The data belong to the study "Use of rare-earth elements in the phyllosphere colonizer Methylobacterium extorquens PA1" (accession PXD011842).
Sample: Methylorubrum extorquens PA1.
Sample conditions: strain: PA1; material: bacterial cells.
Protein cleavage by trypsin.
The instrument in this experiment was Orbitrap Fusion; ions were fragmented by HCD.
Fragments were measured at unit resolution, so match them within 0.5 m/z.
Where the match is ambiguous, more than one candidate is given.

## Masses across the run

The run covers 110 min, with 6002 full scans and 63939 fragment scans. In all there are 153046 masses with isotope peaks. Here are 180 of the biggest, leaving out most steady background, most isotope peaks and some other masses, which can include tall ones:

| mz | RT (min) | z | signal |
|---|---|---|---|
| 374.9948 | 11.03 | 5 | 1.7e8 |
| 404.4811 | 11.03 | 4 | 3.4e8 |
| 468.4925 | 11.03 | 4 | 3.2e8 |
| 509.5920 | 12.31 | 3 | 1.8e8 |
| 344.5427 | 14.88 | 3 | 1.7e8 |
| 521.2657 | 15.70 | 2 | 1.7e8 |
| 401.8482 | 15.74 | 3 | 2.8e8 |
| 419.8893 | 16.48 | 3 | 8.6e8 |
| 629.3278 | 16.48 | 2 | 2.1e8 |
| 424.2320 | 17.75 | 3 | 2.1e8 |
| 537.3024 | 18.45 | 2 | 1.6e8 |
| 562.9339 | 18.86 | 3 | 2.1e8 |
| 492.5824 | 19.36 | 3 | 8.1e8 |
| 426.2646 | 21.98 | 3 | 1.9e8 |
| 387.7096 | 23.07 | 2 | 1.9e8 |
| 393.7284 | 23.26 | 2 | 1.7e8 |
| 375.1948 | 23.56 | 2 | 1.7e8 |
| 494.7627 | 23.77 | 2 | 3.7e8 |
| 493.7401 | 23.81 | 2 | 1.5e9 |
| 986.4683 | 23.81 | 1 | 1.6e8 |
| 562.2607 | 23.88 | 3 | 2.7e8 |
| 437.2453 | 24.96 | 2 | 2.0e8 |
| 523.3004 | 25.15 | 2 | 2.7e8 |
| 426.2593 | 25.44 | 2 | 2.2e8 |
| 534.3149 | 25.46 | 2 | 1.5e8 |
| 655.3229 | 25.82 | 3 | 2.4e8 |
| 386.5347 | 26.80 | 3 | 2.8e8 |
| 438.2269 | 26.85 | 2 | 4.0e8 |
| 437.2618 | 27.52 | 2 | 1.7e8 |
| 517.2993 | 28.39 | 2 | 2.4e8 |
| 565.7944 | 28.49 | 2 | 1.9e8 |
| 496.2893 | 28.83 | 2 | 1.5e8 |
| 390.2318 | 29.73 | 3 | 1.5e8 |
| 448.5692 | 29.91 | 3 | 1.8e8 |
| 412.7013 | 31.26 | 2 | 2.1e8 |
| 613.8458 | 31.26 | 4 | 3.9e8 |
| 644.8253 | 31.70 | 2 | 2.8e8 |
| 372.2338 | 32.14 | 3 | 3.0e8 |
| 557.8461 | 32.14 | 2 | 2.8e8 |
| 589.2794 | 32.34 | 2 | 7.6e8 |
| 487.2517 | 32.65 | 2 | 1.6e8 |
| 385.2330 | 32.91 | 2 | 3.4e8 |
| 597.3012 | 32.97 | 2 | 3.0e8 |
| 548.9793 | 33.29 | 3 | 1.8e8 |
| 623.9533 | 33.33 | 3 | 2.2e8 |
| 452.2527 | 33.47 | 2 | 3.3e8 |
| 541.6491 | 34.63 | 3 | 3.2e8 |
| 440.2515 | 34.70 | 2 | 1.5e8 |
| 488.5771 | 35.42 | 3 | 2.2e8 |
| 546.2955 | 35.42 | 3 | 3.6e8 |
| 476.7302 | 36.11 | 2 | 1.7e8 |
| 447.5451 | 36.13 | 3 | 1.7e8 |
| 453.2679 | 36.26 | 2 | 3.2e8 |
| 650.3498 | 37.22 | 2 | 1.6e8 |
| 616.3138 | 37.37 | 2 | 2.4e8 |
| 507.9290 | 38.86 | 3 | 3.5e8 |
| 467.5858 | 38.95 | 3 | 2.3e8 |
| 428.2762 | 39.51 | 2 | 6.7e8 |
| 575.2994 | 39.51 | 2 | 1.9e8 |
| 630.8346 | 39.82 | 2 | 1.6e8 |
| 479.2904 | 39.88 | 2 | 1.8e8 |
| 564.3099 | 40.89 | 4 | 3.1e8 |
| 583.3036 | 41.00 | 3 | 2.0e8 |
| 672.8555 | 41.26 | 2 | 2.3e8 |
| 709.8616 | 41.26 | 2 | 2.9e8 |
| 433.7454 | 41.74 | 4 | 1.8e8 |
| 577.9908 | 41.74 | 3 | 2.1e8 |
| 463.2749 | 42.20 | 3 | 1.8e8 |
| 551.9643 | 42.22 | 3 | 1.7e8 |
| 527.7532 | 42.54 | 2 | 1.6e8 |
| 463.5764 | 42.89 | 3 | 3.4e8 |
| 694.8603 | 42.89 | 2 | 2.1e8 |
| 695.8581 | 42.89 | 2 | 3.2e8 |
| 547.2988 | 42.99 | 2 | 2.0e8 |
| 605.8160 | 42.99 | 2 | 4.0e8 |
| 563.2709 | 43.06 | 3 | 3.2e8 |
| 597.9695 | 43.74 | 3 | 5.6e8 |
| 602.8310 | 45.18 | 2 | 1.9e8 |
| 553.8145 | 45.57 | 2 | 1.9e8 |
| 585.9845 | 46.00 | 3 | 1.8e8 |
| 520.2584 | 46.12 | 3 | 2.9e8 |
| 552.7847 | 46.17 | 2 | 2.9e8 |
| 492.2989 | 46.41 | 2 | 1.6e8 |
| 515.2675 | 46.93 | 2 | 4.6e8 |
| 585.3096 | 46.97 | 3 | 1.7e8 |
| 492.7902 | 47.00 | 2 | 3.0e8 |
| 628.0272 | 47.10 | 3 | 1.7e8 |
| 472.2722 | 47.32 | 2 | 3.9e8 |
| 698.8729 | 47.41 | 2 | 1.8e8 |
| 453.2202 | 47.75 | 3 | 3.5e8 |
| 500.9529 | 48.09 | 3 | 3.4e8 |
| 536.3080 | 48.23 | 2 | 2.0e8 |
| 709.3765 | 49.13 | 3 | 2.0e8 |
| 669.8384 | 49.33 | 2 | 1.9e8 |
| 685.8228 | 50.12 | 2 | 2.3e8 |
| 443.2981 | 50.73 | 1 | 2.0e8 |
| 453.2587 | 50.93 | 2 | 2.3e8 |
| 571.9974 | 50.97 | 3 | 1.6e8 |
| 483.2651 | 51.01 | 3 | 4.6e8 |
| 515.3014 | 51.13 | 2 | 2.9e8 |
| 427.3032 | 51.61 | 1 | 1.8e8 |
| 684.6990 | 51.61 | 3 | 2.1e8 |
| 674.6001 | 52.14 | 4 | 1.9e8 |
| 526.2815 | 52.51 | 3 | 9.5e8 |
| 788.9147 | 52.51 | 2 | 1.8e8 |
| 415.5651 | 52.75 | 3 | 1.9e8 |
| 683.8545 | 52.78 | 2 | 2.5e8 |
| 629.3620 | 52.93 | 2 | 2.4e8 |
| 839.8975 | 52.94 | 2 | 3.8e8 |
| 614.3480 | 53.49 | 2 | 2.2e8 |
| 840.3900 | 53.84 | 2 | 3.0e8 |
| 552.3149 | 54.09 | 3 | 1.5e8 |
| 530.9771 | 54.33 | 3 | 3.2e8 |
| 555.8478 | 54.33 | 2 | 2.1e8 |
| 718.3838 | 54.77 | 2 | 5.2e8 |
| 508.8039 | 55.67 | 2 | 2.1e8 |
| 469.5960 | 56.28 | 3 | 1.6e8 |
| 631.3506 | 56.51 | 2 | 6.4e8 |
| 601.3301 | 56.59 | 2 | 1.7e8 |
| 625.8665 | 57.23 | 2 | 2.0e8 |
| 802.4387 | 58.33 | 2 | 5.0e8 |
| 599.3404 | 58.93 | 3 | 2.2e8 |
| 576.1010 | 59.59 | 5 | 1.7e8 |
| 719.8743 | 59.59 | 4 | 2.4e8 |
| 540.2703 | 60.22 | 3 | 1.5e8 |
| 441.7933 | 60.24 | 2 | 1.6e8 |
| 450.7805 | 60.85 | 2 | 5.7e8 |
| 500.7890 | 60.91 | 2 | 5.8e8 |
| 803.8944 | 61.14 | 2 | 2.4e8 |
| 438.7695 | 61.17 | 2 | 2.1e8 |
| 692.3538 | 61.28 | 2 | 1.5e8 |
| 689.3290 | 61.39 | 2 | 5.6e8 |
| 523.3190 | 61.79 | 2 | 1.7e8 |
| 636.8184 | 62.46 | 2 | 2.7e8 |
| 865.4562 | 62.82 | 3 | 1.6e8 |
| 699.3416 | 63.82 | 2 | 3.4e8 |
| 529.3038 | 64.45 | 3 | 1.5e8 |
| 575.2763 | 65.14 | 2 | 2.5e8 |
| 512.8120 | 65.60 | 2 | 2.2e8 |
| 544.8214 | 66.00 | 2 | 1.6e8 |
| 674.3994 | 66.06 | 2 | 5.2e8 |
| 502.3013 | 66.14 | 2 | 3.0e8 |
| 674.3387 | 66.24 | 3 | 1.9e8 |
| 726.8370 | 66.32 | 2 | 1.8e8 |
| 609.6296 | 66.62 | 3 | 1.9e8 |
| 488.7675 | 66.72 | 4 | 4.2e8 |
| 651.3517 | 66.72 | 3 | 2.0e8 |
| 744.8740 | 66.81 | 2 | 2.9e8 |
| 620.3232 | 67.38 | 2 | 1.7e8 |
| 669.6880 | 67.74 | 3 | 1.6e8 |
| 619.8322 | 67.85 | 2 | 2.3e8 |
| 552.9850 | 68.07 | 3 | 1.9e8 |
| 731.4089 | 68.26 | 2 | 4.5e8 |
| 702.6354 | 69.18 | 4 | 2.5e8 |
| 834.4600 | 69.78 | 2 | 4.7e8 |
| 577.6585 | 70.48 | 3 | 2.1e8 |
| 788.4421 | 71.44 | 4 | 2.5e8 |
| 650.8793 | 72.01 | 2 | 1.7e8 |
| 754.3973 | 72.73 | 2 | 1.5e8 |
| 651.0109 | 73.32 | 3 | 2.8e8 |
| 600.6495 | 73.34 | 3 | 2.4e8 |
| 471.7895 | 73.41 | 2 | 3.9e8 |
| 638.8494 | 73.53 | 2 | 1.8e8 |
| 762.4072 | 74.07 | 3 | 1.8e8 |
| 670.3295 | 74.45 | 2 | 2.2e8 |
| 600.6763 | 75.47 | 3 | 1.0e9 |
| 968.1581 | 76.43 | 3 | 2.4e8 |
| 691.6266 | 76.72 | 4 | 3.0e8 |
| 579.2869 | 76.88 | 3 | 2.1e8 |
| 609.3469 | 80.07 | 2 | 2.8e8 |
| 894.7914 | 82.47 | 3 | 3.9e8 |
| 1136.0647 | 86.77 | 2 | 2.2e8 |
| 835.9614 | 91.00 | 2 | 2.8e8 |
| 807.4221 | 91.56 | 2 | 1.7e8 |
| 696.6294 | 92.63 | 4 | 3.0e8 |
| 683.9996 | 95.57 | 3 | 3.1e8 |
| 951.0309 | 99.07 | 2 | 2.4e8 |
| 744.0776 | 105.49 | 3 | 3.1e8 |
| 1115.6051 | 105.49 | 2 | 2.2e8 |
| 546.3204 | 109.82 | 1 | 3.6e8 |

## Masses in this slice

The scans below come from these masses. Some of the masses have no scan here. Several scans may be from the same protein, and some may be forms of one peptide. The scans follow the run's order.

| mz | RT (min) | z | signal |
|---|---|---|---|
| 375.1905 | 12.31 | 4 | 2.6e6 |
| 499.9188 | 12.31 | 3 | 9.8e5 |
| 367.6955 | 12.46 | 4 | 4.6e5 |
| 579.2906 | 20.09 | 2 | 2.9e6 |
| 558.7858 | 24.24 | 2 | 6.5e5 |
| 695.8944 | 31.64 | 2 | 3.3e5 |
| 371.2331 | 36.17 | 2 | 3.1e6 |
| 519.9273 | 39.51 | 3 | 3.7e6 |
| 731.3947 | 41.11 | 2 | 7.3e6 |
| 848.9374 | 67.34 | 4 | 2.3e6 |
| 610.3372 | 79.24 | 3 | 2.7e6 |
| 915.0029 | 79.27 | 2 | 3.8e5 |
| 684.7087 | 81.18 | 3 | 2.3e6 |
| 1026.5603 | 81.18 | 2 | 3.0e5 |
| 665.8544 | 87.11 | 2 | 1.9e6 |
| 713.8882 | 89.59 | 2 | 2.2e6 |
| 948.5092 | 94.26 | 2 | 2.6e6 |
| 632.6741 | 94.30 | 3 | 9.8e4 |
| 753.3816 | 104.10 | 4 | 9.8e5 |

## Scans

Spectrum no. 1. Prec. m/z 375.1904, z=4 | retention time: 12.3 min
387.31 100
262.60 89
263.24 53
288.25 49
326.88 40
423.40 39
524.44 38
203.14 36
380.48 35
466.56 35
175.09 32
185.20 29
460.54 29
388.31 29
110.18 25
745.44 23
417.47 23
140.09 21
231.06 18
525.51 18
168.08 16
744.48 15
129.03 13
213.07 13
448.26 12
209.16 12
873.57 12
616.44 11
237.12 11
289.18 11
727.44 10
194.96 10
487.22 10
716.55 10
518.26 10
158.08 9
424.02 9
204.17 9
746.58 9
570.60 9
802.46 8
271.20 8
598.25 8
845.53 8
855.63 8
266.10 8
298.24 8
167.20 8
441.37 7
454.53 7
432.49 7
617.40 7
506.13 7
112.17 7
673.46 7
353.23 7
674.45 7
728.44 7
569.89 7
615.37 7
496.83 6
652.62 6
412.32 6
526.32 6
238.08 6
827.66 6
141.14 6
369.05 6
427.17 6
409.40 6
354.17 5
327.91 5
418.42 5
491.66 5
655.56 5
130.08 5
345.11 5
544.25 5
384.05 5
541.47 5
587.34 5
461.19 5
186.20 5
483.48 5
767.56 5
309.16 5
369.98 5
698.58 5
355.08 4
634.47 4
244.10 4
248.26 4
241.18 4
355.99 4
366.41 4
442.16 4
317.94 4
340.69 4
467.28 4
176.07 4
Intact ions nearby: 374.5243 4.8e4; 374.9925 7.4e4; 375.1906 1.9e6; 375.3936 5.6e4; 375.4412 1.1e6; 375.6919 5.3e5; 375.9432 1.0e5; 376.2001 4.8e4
Top candidate: TEESRGADGAHVIR
Match probability: 0.99
Also possible: none
Peaks accounted for: immonium H = 110.18; y1-NH3 = 158.08; y1 = 175.09; a2 = 203.14; b2-H2O = 213.07; b2 = 231.06; y2-NH3 = 271.20; y2 = 288.25; y6++ = 326.88; y11+++ = 380.48; y3 = 387.31; y3 M+1 = 388.31; b8++ = 424.02; y9++ = 448.26; y13+++ = 466.56; y4 = 524.44; y4 M+1 = 525.51; y7 = 767.56

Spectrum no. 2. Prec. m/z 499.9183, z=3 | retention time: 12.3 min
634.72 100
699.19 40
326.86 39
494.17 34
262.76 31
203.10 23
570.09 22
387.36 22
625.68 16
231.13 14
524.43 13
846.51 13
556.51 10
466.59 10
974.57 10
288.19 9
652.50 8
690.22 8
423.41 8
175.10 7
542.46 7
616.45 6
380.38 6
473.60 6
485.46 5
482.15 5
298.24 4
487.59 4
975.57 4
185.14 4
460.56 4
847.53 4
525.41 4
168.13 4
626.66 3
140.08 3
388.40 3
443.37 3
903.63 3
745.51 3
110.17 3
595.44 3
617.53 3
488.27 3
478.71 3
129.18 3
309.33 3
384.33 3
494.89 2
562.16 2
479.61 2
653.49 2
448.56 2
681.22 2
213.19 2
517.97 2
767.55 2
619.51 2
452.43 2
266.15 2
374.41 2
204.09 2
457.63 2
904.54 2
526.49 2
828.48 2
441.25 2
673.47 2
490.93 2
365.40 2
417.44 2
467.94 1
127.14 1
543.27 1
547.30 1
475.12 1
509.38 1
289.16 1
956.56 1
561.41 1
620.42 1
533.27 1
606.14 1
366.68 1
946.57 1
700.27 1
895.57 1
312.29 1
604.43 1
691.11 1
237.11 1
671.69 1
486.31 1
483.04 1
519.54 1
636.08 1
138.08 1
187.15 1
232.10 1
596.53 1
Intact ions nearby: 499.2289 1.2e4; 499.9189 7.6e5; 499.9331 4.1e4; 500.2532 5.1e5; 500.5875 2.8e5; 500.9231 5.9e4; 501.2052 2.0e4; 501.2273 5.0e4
Same neutral mass as scan 1, at another charge and at about the same time. Recurring here: that scan's y1, y2, y3, y4, y6++, y7, y9++ and y13+++.
Top candidate: TEESRGADGAHVIR
Match probability: 0.99
Also possible: none
Peaks accounted for: immonium H = 110.17; y1 = 175.10; a2 = 203.10; b2-H2O = 213.19; b2 = 231.13; y4++ = 262.76; y2 = 288.19; y6++ = 326.86; y7++ = 384.33; y3 = 387.36; y3 M+1 = 388.40; y9++ = 448.56; b9++ = 452.43; y13+++ = 466.59; precursor-H2O+++ = 494.17; y4 = 524.43; y4 M+1 = 525.41; b11++ = 556.51; y11++ = 570.09; y5 = 595.44; y5 M+1 = 596.53; y12-H2O++ = 625.68; y12++ = 634.72; y6 = 652.50; y6 M+1 = 653.49; y13-H2O++ = 690.22; y13++ = 699.19; y7 = 767.55; b8 = 846.51; b8 M+1 = 847.53; b9 = 903.63; b9 M+1 = 904.54; b10 = 974.57; b10 M+1 = 975.57

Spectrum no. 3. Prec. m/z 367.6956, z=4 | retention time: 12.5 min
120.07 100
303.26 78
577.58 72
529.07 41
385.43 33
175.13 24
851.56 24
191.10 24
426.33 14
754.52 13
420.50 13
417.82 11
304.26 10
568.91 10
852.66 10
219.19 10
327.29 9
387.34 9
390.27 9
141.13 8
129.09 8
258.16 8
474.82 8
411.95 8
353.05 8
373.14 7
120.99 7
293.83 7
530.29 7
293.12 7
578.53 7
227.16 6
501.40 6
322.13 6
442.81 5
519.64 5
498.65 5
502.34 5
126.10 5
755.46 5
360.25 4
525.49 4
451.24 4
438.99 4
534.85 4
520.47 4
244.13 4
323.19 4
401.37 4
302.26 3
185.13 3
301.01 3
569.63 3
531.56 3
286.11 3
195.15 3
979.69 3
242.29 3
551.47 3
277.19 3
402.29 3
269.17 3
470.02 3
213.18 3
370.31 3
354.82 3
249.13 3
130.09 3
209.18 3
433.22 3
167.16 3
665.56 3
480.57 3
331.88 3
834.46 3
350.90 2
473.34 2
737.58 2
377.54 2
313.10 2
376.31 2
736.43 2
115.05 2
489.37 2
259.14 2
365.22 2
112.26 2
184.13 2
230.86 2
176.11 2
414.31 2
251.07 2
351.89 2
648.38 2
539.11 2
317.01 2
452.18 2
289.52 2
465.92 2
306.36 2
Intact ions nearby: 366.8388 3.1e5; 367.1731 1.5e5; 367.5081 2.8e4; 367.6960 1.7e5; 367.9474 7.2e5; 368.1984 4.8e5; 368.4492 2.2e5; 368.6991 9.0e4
Top candidate: unassigned

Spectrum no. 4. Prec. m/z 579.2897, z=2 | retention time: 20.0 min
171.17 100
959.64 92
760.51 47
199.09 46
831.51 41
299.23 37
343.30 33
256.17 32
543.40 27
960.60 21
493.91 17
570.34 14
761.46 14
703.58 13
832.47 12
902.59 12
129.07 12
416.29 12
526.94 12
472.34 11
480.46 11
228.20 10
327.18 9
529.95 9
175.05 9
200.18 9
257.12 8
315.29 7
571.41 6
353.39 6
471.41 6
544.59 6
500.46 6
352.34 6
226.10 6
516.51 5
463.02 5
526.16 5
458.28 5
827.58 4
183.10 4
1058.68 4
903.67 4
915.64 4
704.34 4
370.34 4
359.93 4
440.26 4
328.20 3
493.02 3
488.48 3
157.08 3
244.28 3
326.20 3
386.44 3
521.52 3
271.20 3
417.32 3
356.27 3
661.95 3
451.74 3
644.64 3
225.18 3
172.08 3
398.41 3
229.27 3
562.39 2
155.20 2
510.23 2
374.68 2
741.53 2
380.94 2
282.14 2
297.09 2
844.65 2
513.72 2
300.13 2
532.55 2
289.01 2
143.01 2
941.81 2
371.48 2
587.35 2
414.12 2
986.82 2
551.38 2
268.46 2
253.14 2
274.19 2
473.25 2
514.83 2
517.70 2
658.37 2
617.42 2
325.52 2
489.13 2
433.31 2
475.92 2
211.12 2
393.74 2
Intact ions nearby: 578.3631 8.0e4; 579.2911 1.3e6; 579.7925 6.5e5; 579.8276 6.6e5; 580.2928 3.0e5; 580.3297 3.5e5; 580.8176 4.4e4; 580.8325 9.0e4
Top candidate: VVGAAGC(cam)AEPAR
Match probability: 0.99
Also possible: none
Peaks accounted for: a2 = 171.17; y1 = 175.05; b2 = 199.09; a3 or y2-H2O = 228.20; b3 = 256.17; a4 = 299.23; b4 = 327.18; y3 = 343.30; a5 = 370.34; b5 = 398.41; y8++ = 416.29; y4 = 472.34; y4 M+1 = 473.25; y10++ = 480.46; y11++ = 529.95; y5 = 543.40; y5 M+1 = 544.59; precursor-H2O++ = 570.34; y6 = 703.58; y7 = 760.51; y7 M+1 = 761.46; y8 = 831.51; y8 M+1 = 832.47; y9 = 902.59; y9 M+1 = 903.67; y10 = 959.64; y10 M+1 = 960.60; y11 = 1058.68

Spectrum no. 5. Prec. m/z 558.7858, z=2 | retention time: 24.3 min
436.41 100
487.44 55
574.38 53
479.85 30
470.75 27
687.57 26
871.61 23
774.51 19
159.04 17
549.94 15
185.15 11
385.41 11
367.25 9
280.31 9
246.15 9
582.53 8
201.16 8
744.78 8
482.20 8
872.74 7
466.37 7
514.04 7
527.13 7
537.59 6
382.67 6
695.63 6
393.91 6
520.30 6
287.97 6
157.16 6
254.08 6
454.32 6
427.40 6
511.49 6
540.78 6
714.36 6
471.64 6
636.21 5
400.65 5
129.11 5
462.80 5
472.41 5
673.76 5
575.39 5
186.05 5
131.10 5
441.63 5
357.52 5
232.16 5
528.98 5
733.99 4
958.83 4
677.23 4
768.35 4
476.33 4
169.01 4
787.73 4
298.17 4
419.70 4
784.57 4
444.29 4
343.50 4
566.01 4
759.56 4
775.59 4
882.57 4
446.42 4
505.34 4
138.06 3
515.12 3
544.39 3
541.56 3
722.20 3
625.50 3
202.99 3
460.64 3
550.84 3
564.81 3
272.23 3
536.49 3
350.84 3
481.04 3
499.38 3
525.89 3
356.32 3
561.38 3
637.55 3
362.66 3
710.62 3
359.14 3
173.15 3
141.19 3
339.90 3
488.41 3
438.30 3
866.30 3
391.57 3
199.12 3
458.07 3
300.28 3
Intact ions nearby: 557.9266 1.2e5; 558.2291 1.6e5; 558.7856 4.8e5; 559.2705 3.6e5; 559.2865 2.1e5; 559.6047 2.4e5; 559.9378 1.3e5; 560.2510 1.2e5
Top candidate: SASPSLSPASGR
Match probability: 0.99
Also possible: none
Peaks accounted for: a2 = 131.10; b2-H2O = 141.19; b2 = 159.04; y2 = 232.16; b3 = 246.15; y9++ = 436.41; y10++ = 479.85; y5 = 487.44; y5 M+1 = 488.41; precursor-H2O++ = 549.94; y6 = 574.38; y6 M+1 = 575.39; y7 = 687.57; y8 = 774.51; y8 M+1 = 775.59; y9 = 871.61; y9 M+1 = 872.74

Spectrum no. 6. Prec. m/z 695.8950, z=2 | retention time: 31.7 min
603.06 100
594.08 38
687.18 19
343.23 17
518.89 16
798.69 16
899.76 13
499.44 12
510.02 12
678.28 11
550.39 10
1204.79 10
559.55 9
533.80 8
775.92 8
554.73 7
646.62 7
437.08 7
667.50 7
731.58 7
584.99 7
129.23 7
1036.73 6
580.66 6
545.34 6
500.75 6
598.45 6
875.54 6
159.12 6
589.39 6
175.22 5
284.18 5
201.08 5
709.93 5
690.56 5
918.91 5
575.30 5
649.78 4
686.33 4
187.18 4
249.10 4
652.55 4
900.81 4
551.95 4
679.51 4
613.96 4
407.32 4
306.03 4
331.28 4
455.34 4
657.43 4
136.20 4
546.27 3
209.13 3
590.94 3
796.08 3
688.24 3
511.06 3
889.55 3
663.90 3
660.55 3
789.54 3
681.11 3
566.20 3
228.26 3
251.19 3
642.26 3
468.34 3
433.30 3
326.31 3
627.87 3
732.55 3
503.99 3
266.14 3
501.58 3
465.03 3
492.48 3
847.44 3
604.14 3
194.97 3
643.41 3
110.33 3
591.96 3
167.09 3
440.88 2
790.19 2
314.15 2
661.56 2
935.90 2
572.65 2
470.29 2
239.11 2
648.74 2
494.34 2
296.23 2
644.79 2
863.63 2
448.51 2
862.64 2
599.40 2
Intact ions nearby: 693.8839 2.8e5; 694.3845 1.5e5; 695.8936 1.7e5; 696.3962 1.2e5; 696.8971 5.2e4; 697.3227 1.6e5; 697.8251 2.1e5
Top candidate: SVPAHTTVVGVPAR
Match probability: 0.99
Also possible: none
Peaks accounted for: immonium H = 110.33; y1 = 175.22; b2 = 187.18; y2-H2O = 228.26; b3 = 284.18; y3-NH3 = 326.31; y3 = 343.23; b5 = 492.48; y5 = 499.44; y10-H2O++ = 510.02; y10++ = 518.89; y12-H2O++ = 594.08; y6 = 598.45; y6 M+1 = 599.40; y12++ = 603.06; precursor-H2O++ = 687.18; y8 = 798.69; y9 = 899.76; y9 M+1 = 900.81; y10 = 1036.73; y12 = 1204.79

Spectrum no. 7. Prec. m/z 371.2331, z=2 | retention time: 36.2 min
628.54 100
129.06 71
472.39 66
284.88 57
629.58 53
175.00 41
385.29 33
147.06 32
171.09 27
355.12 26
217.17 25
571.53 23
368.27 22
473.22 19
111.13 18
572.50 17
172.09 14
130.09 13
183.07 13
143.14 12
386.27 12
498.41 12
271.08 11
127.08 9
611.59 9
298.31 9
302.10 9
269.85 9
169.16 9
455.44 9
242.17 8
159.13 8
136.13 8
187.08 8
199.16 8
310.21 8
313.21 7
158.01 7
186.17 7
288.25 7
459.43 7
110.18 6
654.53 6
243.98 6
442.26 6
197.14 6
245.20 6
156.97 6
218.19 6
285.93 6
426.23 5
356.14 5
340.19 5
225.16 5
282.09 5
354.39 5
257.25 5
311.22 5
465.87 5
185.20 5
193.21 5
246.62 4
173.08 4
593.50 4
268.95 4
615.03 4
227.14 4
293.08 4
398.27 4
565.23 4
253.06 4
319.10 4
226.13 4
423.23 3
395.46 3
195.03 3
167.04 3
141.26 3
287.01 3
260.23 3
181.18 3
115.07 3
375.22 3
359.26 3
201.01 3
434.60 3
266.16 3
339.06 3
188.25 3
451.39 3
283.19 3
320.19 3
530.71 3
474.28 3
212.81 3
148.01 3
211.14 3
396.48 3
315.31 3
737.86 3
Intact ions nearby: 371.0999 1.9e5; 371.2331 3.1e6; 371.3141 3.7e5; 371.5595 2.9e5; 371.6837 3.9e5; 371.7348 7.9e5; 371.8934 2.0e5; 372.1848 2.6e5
Top candidate: IGVSPLR
Match probability: 0.85
Also possible: none
Peaks accounted for: a2 = 143.14; b2 = 171.09; y1 = 175.00; a3 = 242.17; y2 = 288.25; y3-NH3 = 368.27; y3 = 385.29; y3 M+1 = 386.27; y4 = 472.39; y4 M+1 = 473.22; y5 = 571.53; y6 = 628.54; y6 M+1 = 629.58

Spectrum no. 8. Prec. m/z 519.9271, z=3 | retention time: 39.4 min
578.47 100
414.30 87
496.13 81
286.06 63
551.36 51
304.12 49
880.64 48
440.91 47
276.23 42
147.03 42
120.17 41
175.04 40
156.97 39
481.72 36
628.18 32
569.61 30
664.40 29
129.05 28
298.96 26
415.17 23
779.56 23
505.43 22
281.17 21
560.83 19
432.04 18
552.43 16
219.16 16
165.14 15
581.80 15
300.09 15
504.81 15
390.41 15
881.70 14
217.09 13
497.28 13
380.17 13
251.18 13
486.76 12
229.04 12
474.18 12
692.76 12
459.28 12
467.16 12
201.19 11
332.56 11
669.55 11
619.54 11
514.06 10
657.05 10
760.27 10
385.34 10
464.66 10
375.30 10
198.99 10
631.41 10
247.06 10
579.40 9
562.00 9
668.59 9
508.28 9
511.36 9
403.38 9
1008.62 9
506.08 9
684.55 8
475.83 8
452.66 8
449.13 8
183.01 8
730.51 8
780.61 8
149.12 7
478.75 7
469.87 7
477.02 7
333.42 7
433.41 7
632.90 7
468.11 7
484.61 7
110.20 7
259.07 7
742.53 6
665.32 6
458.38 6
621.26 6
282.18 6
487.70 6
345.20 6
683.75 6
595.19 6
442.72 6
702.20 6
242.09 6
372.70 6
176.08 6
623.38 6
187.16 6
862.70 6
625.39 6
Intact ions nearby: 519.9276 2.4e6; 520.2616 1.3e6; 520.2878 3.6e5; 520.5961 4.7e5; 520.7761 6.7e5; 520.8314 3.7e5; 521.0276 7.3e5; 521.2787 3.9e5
Top candidate: SSEVFQTDIHPAAR
Match probability: 0.99
Also possible: none
Peaks accounted for: immonium H = 110.20; immonium F = 120.17; a2 = 147.03; y1 or b2 = 175.04; a3 or y5++ = 276.23; b3-H2O = 286.06; b3 = 304.12; y7++ or b7++ = 390.41; b4 = 403.38; y4 = 414.30; y4 M+1 = 415.17; y8++ = 440.91; precursor-H2O+++ = 514.06; y5 = 551.36; y5 M+1 = 552.43; y10++ = 578.47; b11++ = 621.26; y11++ = 628.18; b12++ = 657.05; y6 = 664.40; y6 M+1 = 665.32; y12++ or b13++ = 692.76; y7 or b7 = 779.56; y8 = 880.64; y8 M+1 = 881.70; y9 = 1008.62

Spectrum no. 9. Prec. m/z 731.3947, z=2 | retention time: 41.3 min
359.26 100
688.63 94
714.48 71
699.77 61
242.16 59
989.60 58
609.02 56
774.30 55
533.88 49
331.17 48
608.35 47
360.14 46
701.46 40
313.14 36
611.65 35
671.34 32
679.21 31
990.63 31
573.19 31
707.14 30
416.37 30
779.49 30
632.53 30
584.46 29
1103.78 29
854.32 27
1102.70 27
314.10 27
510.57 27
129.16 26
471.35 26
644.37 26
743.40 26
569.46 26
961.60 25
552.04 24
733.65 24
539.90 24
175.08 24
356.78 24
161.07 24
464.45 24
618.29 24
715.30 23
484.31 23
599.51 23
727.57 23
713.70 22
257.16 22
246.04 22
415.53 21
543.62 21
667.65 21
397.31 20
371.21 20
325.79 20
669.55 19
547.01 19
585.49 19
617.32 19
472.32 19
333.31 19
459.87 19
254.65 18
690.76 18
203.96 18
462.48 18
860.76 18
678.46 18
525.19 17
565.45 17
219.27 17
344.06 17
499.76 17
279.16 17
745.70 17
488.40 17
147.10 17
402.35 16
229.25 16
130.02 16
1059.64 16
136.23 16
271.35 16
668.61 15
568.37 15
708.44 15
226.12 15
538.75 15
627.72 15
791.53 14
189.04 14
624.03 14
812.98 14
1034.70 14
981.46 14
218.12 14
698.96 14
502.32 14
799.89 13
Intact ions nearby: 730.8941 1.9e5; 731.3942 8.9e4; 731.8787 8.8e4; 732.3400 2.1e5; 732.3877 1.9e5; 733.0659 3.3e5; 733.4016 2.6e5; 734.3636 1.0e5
Top candidate: no reliable match

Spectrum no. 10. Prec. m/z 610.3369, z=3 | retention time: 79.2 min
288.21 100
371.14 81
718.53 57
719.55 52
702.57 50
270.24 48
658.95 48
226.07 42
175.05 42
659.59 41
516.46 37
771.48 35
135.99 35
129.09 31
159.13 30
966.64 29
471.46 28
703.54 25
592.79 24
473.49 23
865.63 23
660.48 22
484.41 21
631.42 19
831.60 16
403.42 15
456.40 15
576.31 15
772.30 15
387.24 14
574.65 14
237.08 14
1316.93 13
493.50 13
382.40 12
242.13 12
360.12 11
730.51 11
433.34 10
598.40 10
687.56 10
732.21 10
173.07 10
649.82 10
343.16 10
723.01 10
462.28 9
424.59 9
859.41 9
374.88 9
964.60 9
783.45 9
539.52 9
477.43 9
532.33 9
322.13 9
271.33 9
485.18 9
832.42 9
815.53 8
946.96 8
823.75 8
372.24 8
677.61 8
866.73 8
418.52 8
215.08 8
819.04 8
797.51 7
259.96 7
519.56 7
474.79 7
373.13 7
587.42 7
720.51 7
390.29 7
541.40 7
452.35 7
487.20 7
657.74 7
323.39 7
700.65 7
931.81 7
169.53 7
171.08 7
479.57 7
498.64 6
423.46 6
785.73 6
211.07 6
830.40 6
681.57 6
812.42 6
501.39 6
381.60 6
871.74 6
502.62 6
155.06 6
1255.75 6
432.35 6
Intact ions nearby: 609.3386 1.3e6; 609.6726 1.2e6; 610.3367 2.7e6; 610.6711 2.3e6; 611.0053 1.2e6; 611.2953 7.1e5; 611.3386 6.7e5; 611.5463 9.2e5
Top candidate: SSLPKPGPVTYWLDLR
Match probability: 0.99
Also possible: none
Peaks accounted for: immonium Y = 135.99; immonium W = 159.13; y1 or b2 = 175.05; y2-H2O or b3-H2O = 270.24; y2 or b3 = 288.21; y3 = 403.42; b9-H2O++ = 423.46; b9++ = 432.35; y6++ = 433.34; y4 = 516.46; b12++ = 657.74; y11++ = 658.95; y5 = 702.57; y5 M+1 = 703.54; y12++ = 723.01; y13++ or b14++ = 771.48; y6 = 865.63; y6 M+1 = 866.73; y15++ = 871.74; b10 = 964.60; y7 = 966.64; y11 = 1316.93

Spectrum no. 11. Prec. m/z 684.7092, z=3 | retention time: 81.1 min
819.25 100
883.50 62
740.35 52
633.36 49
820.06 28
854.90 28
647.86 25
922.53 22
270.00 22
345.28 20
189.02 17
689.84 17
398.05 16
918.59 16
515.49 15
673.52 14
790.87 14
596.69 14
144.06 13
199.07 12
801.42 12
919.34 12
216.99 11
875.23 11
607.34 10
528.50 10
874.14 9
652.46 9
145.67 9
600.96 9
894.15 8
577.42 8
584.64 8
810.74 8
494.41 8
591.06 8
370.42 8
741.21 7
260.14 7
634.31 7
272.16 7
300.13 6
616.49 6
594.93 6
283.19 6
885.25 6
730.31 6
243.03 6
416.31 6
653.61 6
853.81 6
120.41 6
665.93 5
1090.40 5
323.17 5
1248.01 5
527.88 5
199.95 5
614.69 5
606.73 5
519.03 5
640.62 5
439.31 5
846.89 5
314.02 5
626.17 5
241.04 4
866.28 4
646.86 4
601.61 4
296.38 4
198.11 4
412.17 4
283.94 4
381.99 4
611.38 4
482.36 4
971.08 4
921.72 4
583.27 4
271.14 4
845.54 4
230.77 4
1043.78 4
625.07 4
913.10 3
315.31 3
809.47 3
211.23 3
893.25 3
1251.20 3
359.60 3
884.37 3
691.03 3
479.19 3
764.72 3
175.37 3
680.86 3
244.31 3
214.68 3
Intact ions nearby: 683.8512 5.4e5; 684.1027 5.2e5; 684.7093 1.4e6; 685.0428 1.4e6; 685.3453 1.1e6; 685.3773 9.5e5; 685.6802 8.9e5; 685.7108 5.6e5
Top candidate: DTAGAGTTLPLPEAEALLRR
Match probability: 0.99
Also possible: none
Peaks accounted for: a2 = 189.02; b2-H2O = 199.07; b2 = 216.99; a3 = 260.14; b3-H2O = 270.00; b4 = 345.28; b5-H2O = 398.05; b5 = 416.31; y10++ = 584.64; y11++ = 633.36; y12++ = 689.84; y13++ = 740.35; y14++ = 790.87; y15++ = 819.25; y16++ = 854.90; y17-H2O++ = 874.14; y17++ = 883.50; y18++ = 918.59

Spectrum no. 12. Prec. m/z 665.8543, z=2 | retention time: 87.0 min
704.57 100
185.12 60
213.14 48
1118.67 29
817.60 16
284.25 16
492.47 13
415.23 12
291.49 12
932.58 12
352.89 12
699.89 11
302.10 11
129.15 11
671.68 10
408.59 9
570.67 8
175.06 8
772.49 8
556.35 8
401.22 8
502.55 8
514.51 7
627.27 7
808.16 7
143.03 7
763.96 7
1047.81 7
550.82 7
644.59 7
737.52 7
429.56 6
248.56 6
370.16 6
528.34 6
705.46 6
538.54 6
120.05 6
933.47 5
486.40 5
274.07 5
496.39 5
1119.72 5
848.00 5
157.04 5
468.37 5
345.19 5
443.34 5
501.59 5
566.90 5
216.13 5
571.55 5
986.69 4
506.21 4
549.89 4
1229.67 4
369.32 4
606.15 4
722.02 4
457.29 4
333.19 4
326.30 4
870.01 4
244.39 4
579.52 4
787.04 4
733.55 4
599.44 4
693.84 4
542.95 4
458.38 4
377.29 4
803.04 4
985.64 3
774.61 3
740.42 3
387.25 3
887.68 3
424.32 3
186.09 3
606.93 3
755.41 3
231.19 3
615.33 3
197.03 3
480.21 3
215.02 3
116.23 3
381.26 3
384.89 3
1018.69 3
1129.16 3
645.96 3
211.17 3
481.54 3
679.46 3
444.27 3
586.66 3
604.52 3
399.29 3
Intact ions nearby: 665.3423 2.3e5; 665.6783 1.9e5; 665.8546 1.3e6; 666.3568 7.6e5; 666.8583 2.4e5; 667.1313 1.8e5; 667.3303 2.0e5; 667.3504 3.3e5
Top candidate: VLADDLPDFLGR
Match probability: 0.99
Also possible: none
Peaks accounted for: immonium F = 120.05; y1 = 175.06; a2 = 185.12; b2 = 213.14; b3 = 284.25; y3 = 345.19; y6++ = 352.89; b4-H2O = 381.26; b4 = 399.29; a5 = 486.40; y4 = 492.47; b5-H2O = 496.39; y6 = 704.57; y6 M+1 = 705.46; y7 = 817.60; y8 = 932.58; y8 M+1 = 933.47; b9 = 986.69; y10 = 1118.67; y10 M+1 = 1119.72

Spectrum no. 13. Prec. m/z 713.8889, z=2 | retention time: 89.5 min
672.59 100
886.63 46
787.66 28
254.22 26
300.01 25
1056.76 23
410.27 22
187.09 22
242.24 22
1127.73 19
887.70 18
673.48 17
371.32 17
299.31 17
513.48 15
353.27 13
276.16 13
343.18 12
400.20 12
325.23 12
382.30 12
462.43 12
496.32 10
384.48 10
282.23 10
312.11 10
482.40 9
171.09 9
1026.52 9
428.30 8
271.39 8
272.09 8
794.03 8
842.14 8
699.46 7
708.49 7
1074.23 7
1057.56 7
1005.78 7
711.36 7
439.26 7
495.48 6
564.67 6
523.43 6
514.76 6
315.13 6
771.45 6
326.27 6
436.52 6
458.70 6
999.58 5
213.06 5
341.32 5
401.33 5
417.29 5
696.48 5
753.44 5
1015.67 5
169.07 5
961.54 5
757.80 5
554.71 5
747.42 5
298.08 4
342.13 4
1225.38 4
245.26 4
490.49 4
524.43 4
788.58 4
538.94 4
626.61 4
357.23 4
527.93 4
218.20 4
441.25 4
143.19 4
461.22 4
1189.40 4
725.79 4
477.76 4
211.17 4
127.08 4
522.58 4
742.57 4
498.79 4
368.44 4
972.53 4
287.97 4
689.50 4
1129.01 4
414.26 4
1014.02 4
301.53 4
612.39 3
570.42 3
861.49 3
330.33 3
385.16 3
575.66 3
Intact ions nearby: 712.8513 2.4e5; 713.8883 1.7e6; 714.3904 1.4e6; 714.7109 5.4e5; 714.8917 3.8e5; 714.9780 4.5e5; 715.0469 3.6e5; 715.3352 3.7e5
Top candidate: EGIAGIVDPLWTR
Match probability: 0.99
Also possible: none
Peaks accounted for: b2-H2O = 169.07; b2 = 187.09; a3 = 272.09; y2 = 276.16; b3-H2O = 282.23; a4 = 343.18; b4-H2O = 353.27; b4 = 371.32; a5 = 400.20; b5-H2O = 410.27; b5 = 428.30; y3 = 462.43; b6-H2O = 523.43; y4 = 575.66; y5 = 672.59; y5 M+1 = 673.48; y6 = 787.66; y6 M+1 = 788.58; y7 = 886.63; y7 M+1 = 887.70; y8 = 999.58; y9 = 1056.76; y9 M+1 = 1057.56; y10 = 1127.73

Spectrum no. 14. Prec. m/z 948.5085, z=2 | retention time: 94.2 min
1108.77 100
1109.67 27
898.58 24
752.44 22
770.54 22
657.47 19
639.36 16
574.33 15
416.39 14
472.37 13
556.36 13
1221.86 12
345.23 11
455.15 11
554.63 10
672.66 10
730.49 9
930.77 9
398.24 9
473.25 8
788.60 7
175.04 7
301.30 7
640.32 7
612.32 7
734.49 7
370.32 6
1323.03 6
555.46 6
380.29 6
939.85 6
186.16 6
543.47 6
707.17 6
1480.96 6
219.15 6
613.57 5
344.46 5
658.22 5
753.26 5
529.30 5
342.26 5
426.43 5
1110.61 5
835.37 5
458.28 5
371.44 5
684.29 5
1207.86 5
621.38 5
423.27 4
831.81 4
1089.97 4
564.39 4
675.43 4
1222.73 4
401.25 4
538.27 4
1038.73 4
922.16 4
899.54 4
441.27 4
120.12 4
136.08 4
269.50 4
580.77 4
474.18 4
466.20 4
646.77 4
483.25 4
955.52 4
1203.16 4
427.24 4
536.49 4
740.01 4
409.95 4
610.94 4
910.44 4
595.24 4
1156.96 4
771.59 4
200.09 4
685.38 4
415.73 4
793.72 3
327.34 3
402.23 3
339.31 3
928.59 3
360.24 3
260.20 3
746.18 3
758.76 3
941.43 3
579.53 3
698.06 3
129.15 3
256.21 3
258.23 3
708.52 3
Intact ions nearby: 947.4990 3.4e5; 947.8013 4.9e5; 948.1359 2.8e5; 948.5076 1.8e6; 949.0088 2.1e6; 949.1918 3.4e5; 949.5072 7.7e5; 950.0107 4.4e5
Top candidate: DTAGAGTTLPLPEAEALLR
Match probability: 0.99
Also possible: none
Peaks accounted for: a3 = 260.20; b4-H2O = 327.34; b4 = 345.23; b5-H2O = 398.24; y3 = 401.25; b5 = 416.39; b6-H2O = 455.15; y4 = 472.37; b7-H2O = 556.36; b7 = 574.33; b8-H2O = 657.47; y6 = 672.66; b8 = 675.43; b9-H2O = 770.54; b9-H2O M+1 = 771.59; b9 = 788.60; y8 = 898.58; y8 M+1 = 899.54; y10 = 1108.77; y10 M+1 = 1109.67; y11 = 1221.86; y11 M+1 = 1222.73; y14 = 1480.96

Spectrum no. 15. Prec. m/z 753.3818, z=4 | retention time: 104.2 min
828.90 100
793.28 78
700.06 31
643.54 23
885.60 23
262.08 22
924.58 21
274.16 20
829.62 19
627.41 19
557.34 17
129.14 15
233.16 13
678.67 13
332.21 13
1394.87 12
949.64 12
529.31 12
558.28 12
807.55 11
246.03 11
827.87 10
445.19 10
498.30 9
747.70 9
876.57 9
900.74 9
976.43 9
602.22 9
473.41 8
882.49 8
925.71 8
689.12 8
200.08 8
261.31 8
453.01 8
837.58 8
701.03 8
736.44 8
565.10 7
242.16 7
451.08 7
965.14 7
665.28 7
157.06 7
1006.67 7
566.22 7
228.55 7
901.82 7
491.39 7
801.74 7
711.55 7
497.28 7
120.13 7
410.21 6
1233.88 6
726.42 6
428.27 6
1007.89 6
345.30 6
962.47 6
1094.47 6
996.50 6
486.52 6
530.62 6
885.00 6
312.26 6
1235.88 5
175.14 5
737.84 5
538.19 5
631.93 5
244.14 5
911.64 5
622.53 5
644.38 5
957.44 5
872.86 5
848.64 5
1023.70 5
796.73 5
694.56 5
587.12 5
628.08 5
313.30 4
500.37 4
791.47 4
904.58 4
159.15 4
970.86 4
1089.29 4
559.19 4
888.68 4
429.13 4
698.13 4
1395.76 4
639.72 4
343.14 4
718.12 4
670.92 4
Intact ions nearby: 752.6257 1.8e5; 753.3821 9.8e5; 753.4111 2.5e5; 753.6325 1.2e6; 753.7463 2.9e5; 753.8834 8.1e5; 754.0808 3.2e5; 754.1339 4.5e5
Top candidate: SWAKPDGGTVDQIAWILDEIARNPDSR
Match probability: 0.99
Also possible: none
Peaks accounted for: immonium W = 159.15; y1 = 175.14; y2-H2O = 244.14; a2 = 246.03; y2 = 262.08; b2 = 274.16; b3 = 345.30; a4 = 445.19; b4 = 473.41; y9++ or y13+++ = 529.31; y11++ = 643.54; b13++ = 678.67; y12++ = 700.06; y6-H2O = 726.42; y13++ = 793.28; y14++ = 828.90; b9-H2O = 882.49; y15++ = 885.00; y17++ = 1006.67

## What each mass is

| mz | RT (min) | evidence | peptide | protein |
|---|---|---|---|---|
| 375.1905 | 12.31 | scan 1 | TEESRGADGAHVIR | mxaA |
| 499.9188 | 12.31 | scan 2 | TEESRGADGAHVIR | mxaA |
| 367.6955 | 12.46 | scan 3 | unassigned | - |
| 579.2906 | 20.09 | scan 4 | VVGAAGC(cam)AEPAR | Serine acetyltransferase (A0A1S1P1W2) |
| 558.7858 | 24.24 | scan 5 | SASPSLSPASGR | Serine acetyltransferase (A0A1S1P1W2) |
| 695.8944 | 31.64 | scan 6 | SVPAHTTVVGVPAR | Serine acetyltransferase (A0A1S1P1W2) |
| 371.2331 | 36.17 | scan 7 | IGVSPLR | mxaA |
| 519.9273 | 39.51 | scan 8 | SSEVFQTDIHPAAR | Serine acetyltransferase (A0A1S1P1W2) |
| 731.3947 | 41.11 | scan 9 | unassigned | - |
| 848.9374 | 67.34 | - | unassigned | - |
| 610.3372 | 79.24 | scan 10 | SSLPKPGPVTYWLDLR | mxaA |
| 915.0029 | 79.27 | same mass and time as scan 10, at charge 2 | SSLPKPGPVTYWLDLR | mxaA |
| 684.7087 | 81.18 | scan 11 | DTAGAGTTLPLPEAEALLRR | mxaA |
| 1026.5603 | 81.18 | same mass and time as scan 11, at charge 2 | DTAGAGTTLPLPEAEALLRR | mxaA |
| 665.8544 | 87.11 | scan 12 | VLADDLPDFLGR | mxaA |
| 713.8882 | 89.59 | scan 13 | EGIAGIVDPLWTR | Serine acetyltransferase (A0A1S1P1W2) |
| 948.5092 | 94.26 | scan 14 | DTAGAGTTLPLPEAEALLR | mxaA |
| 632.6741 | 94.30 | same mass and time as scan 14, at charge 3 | DTAGAGTTLPLPEAEALLR | mxaA |
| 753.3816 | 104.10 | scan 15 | SWAKPDGGTVDQIAWILDEIARNPDSR | thyA |

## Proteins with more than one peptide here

- Scans 1, 2, 7, 10, 11, 12 and 14: 6 peptides of MxaA protein (mxaA, Q49138, Methylorubrum extorquens). These scans cover residues 57-72, 76-89, 135-141, 243-254 and 280-299 of its 307 residues.
- Scans 4, 5, 6, 8 and 13: 5 peptides of Serine acetyltransferase (BK022_08645, A0A1S1P1W2, Methylorubrum extorquens). These scans cover residues 2-26, 150-163 and 243-268 of its 286 residues.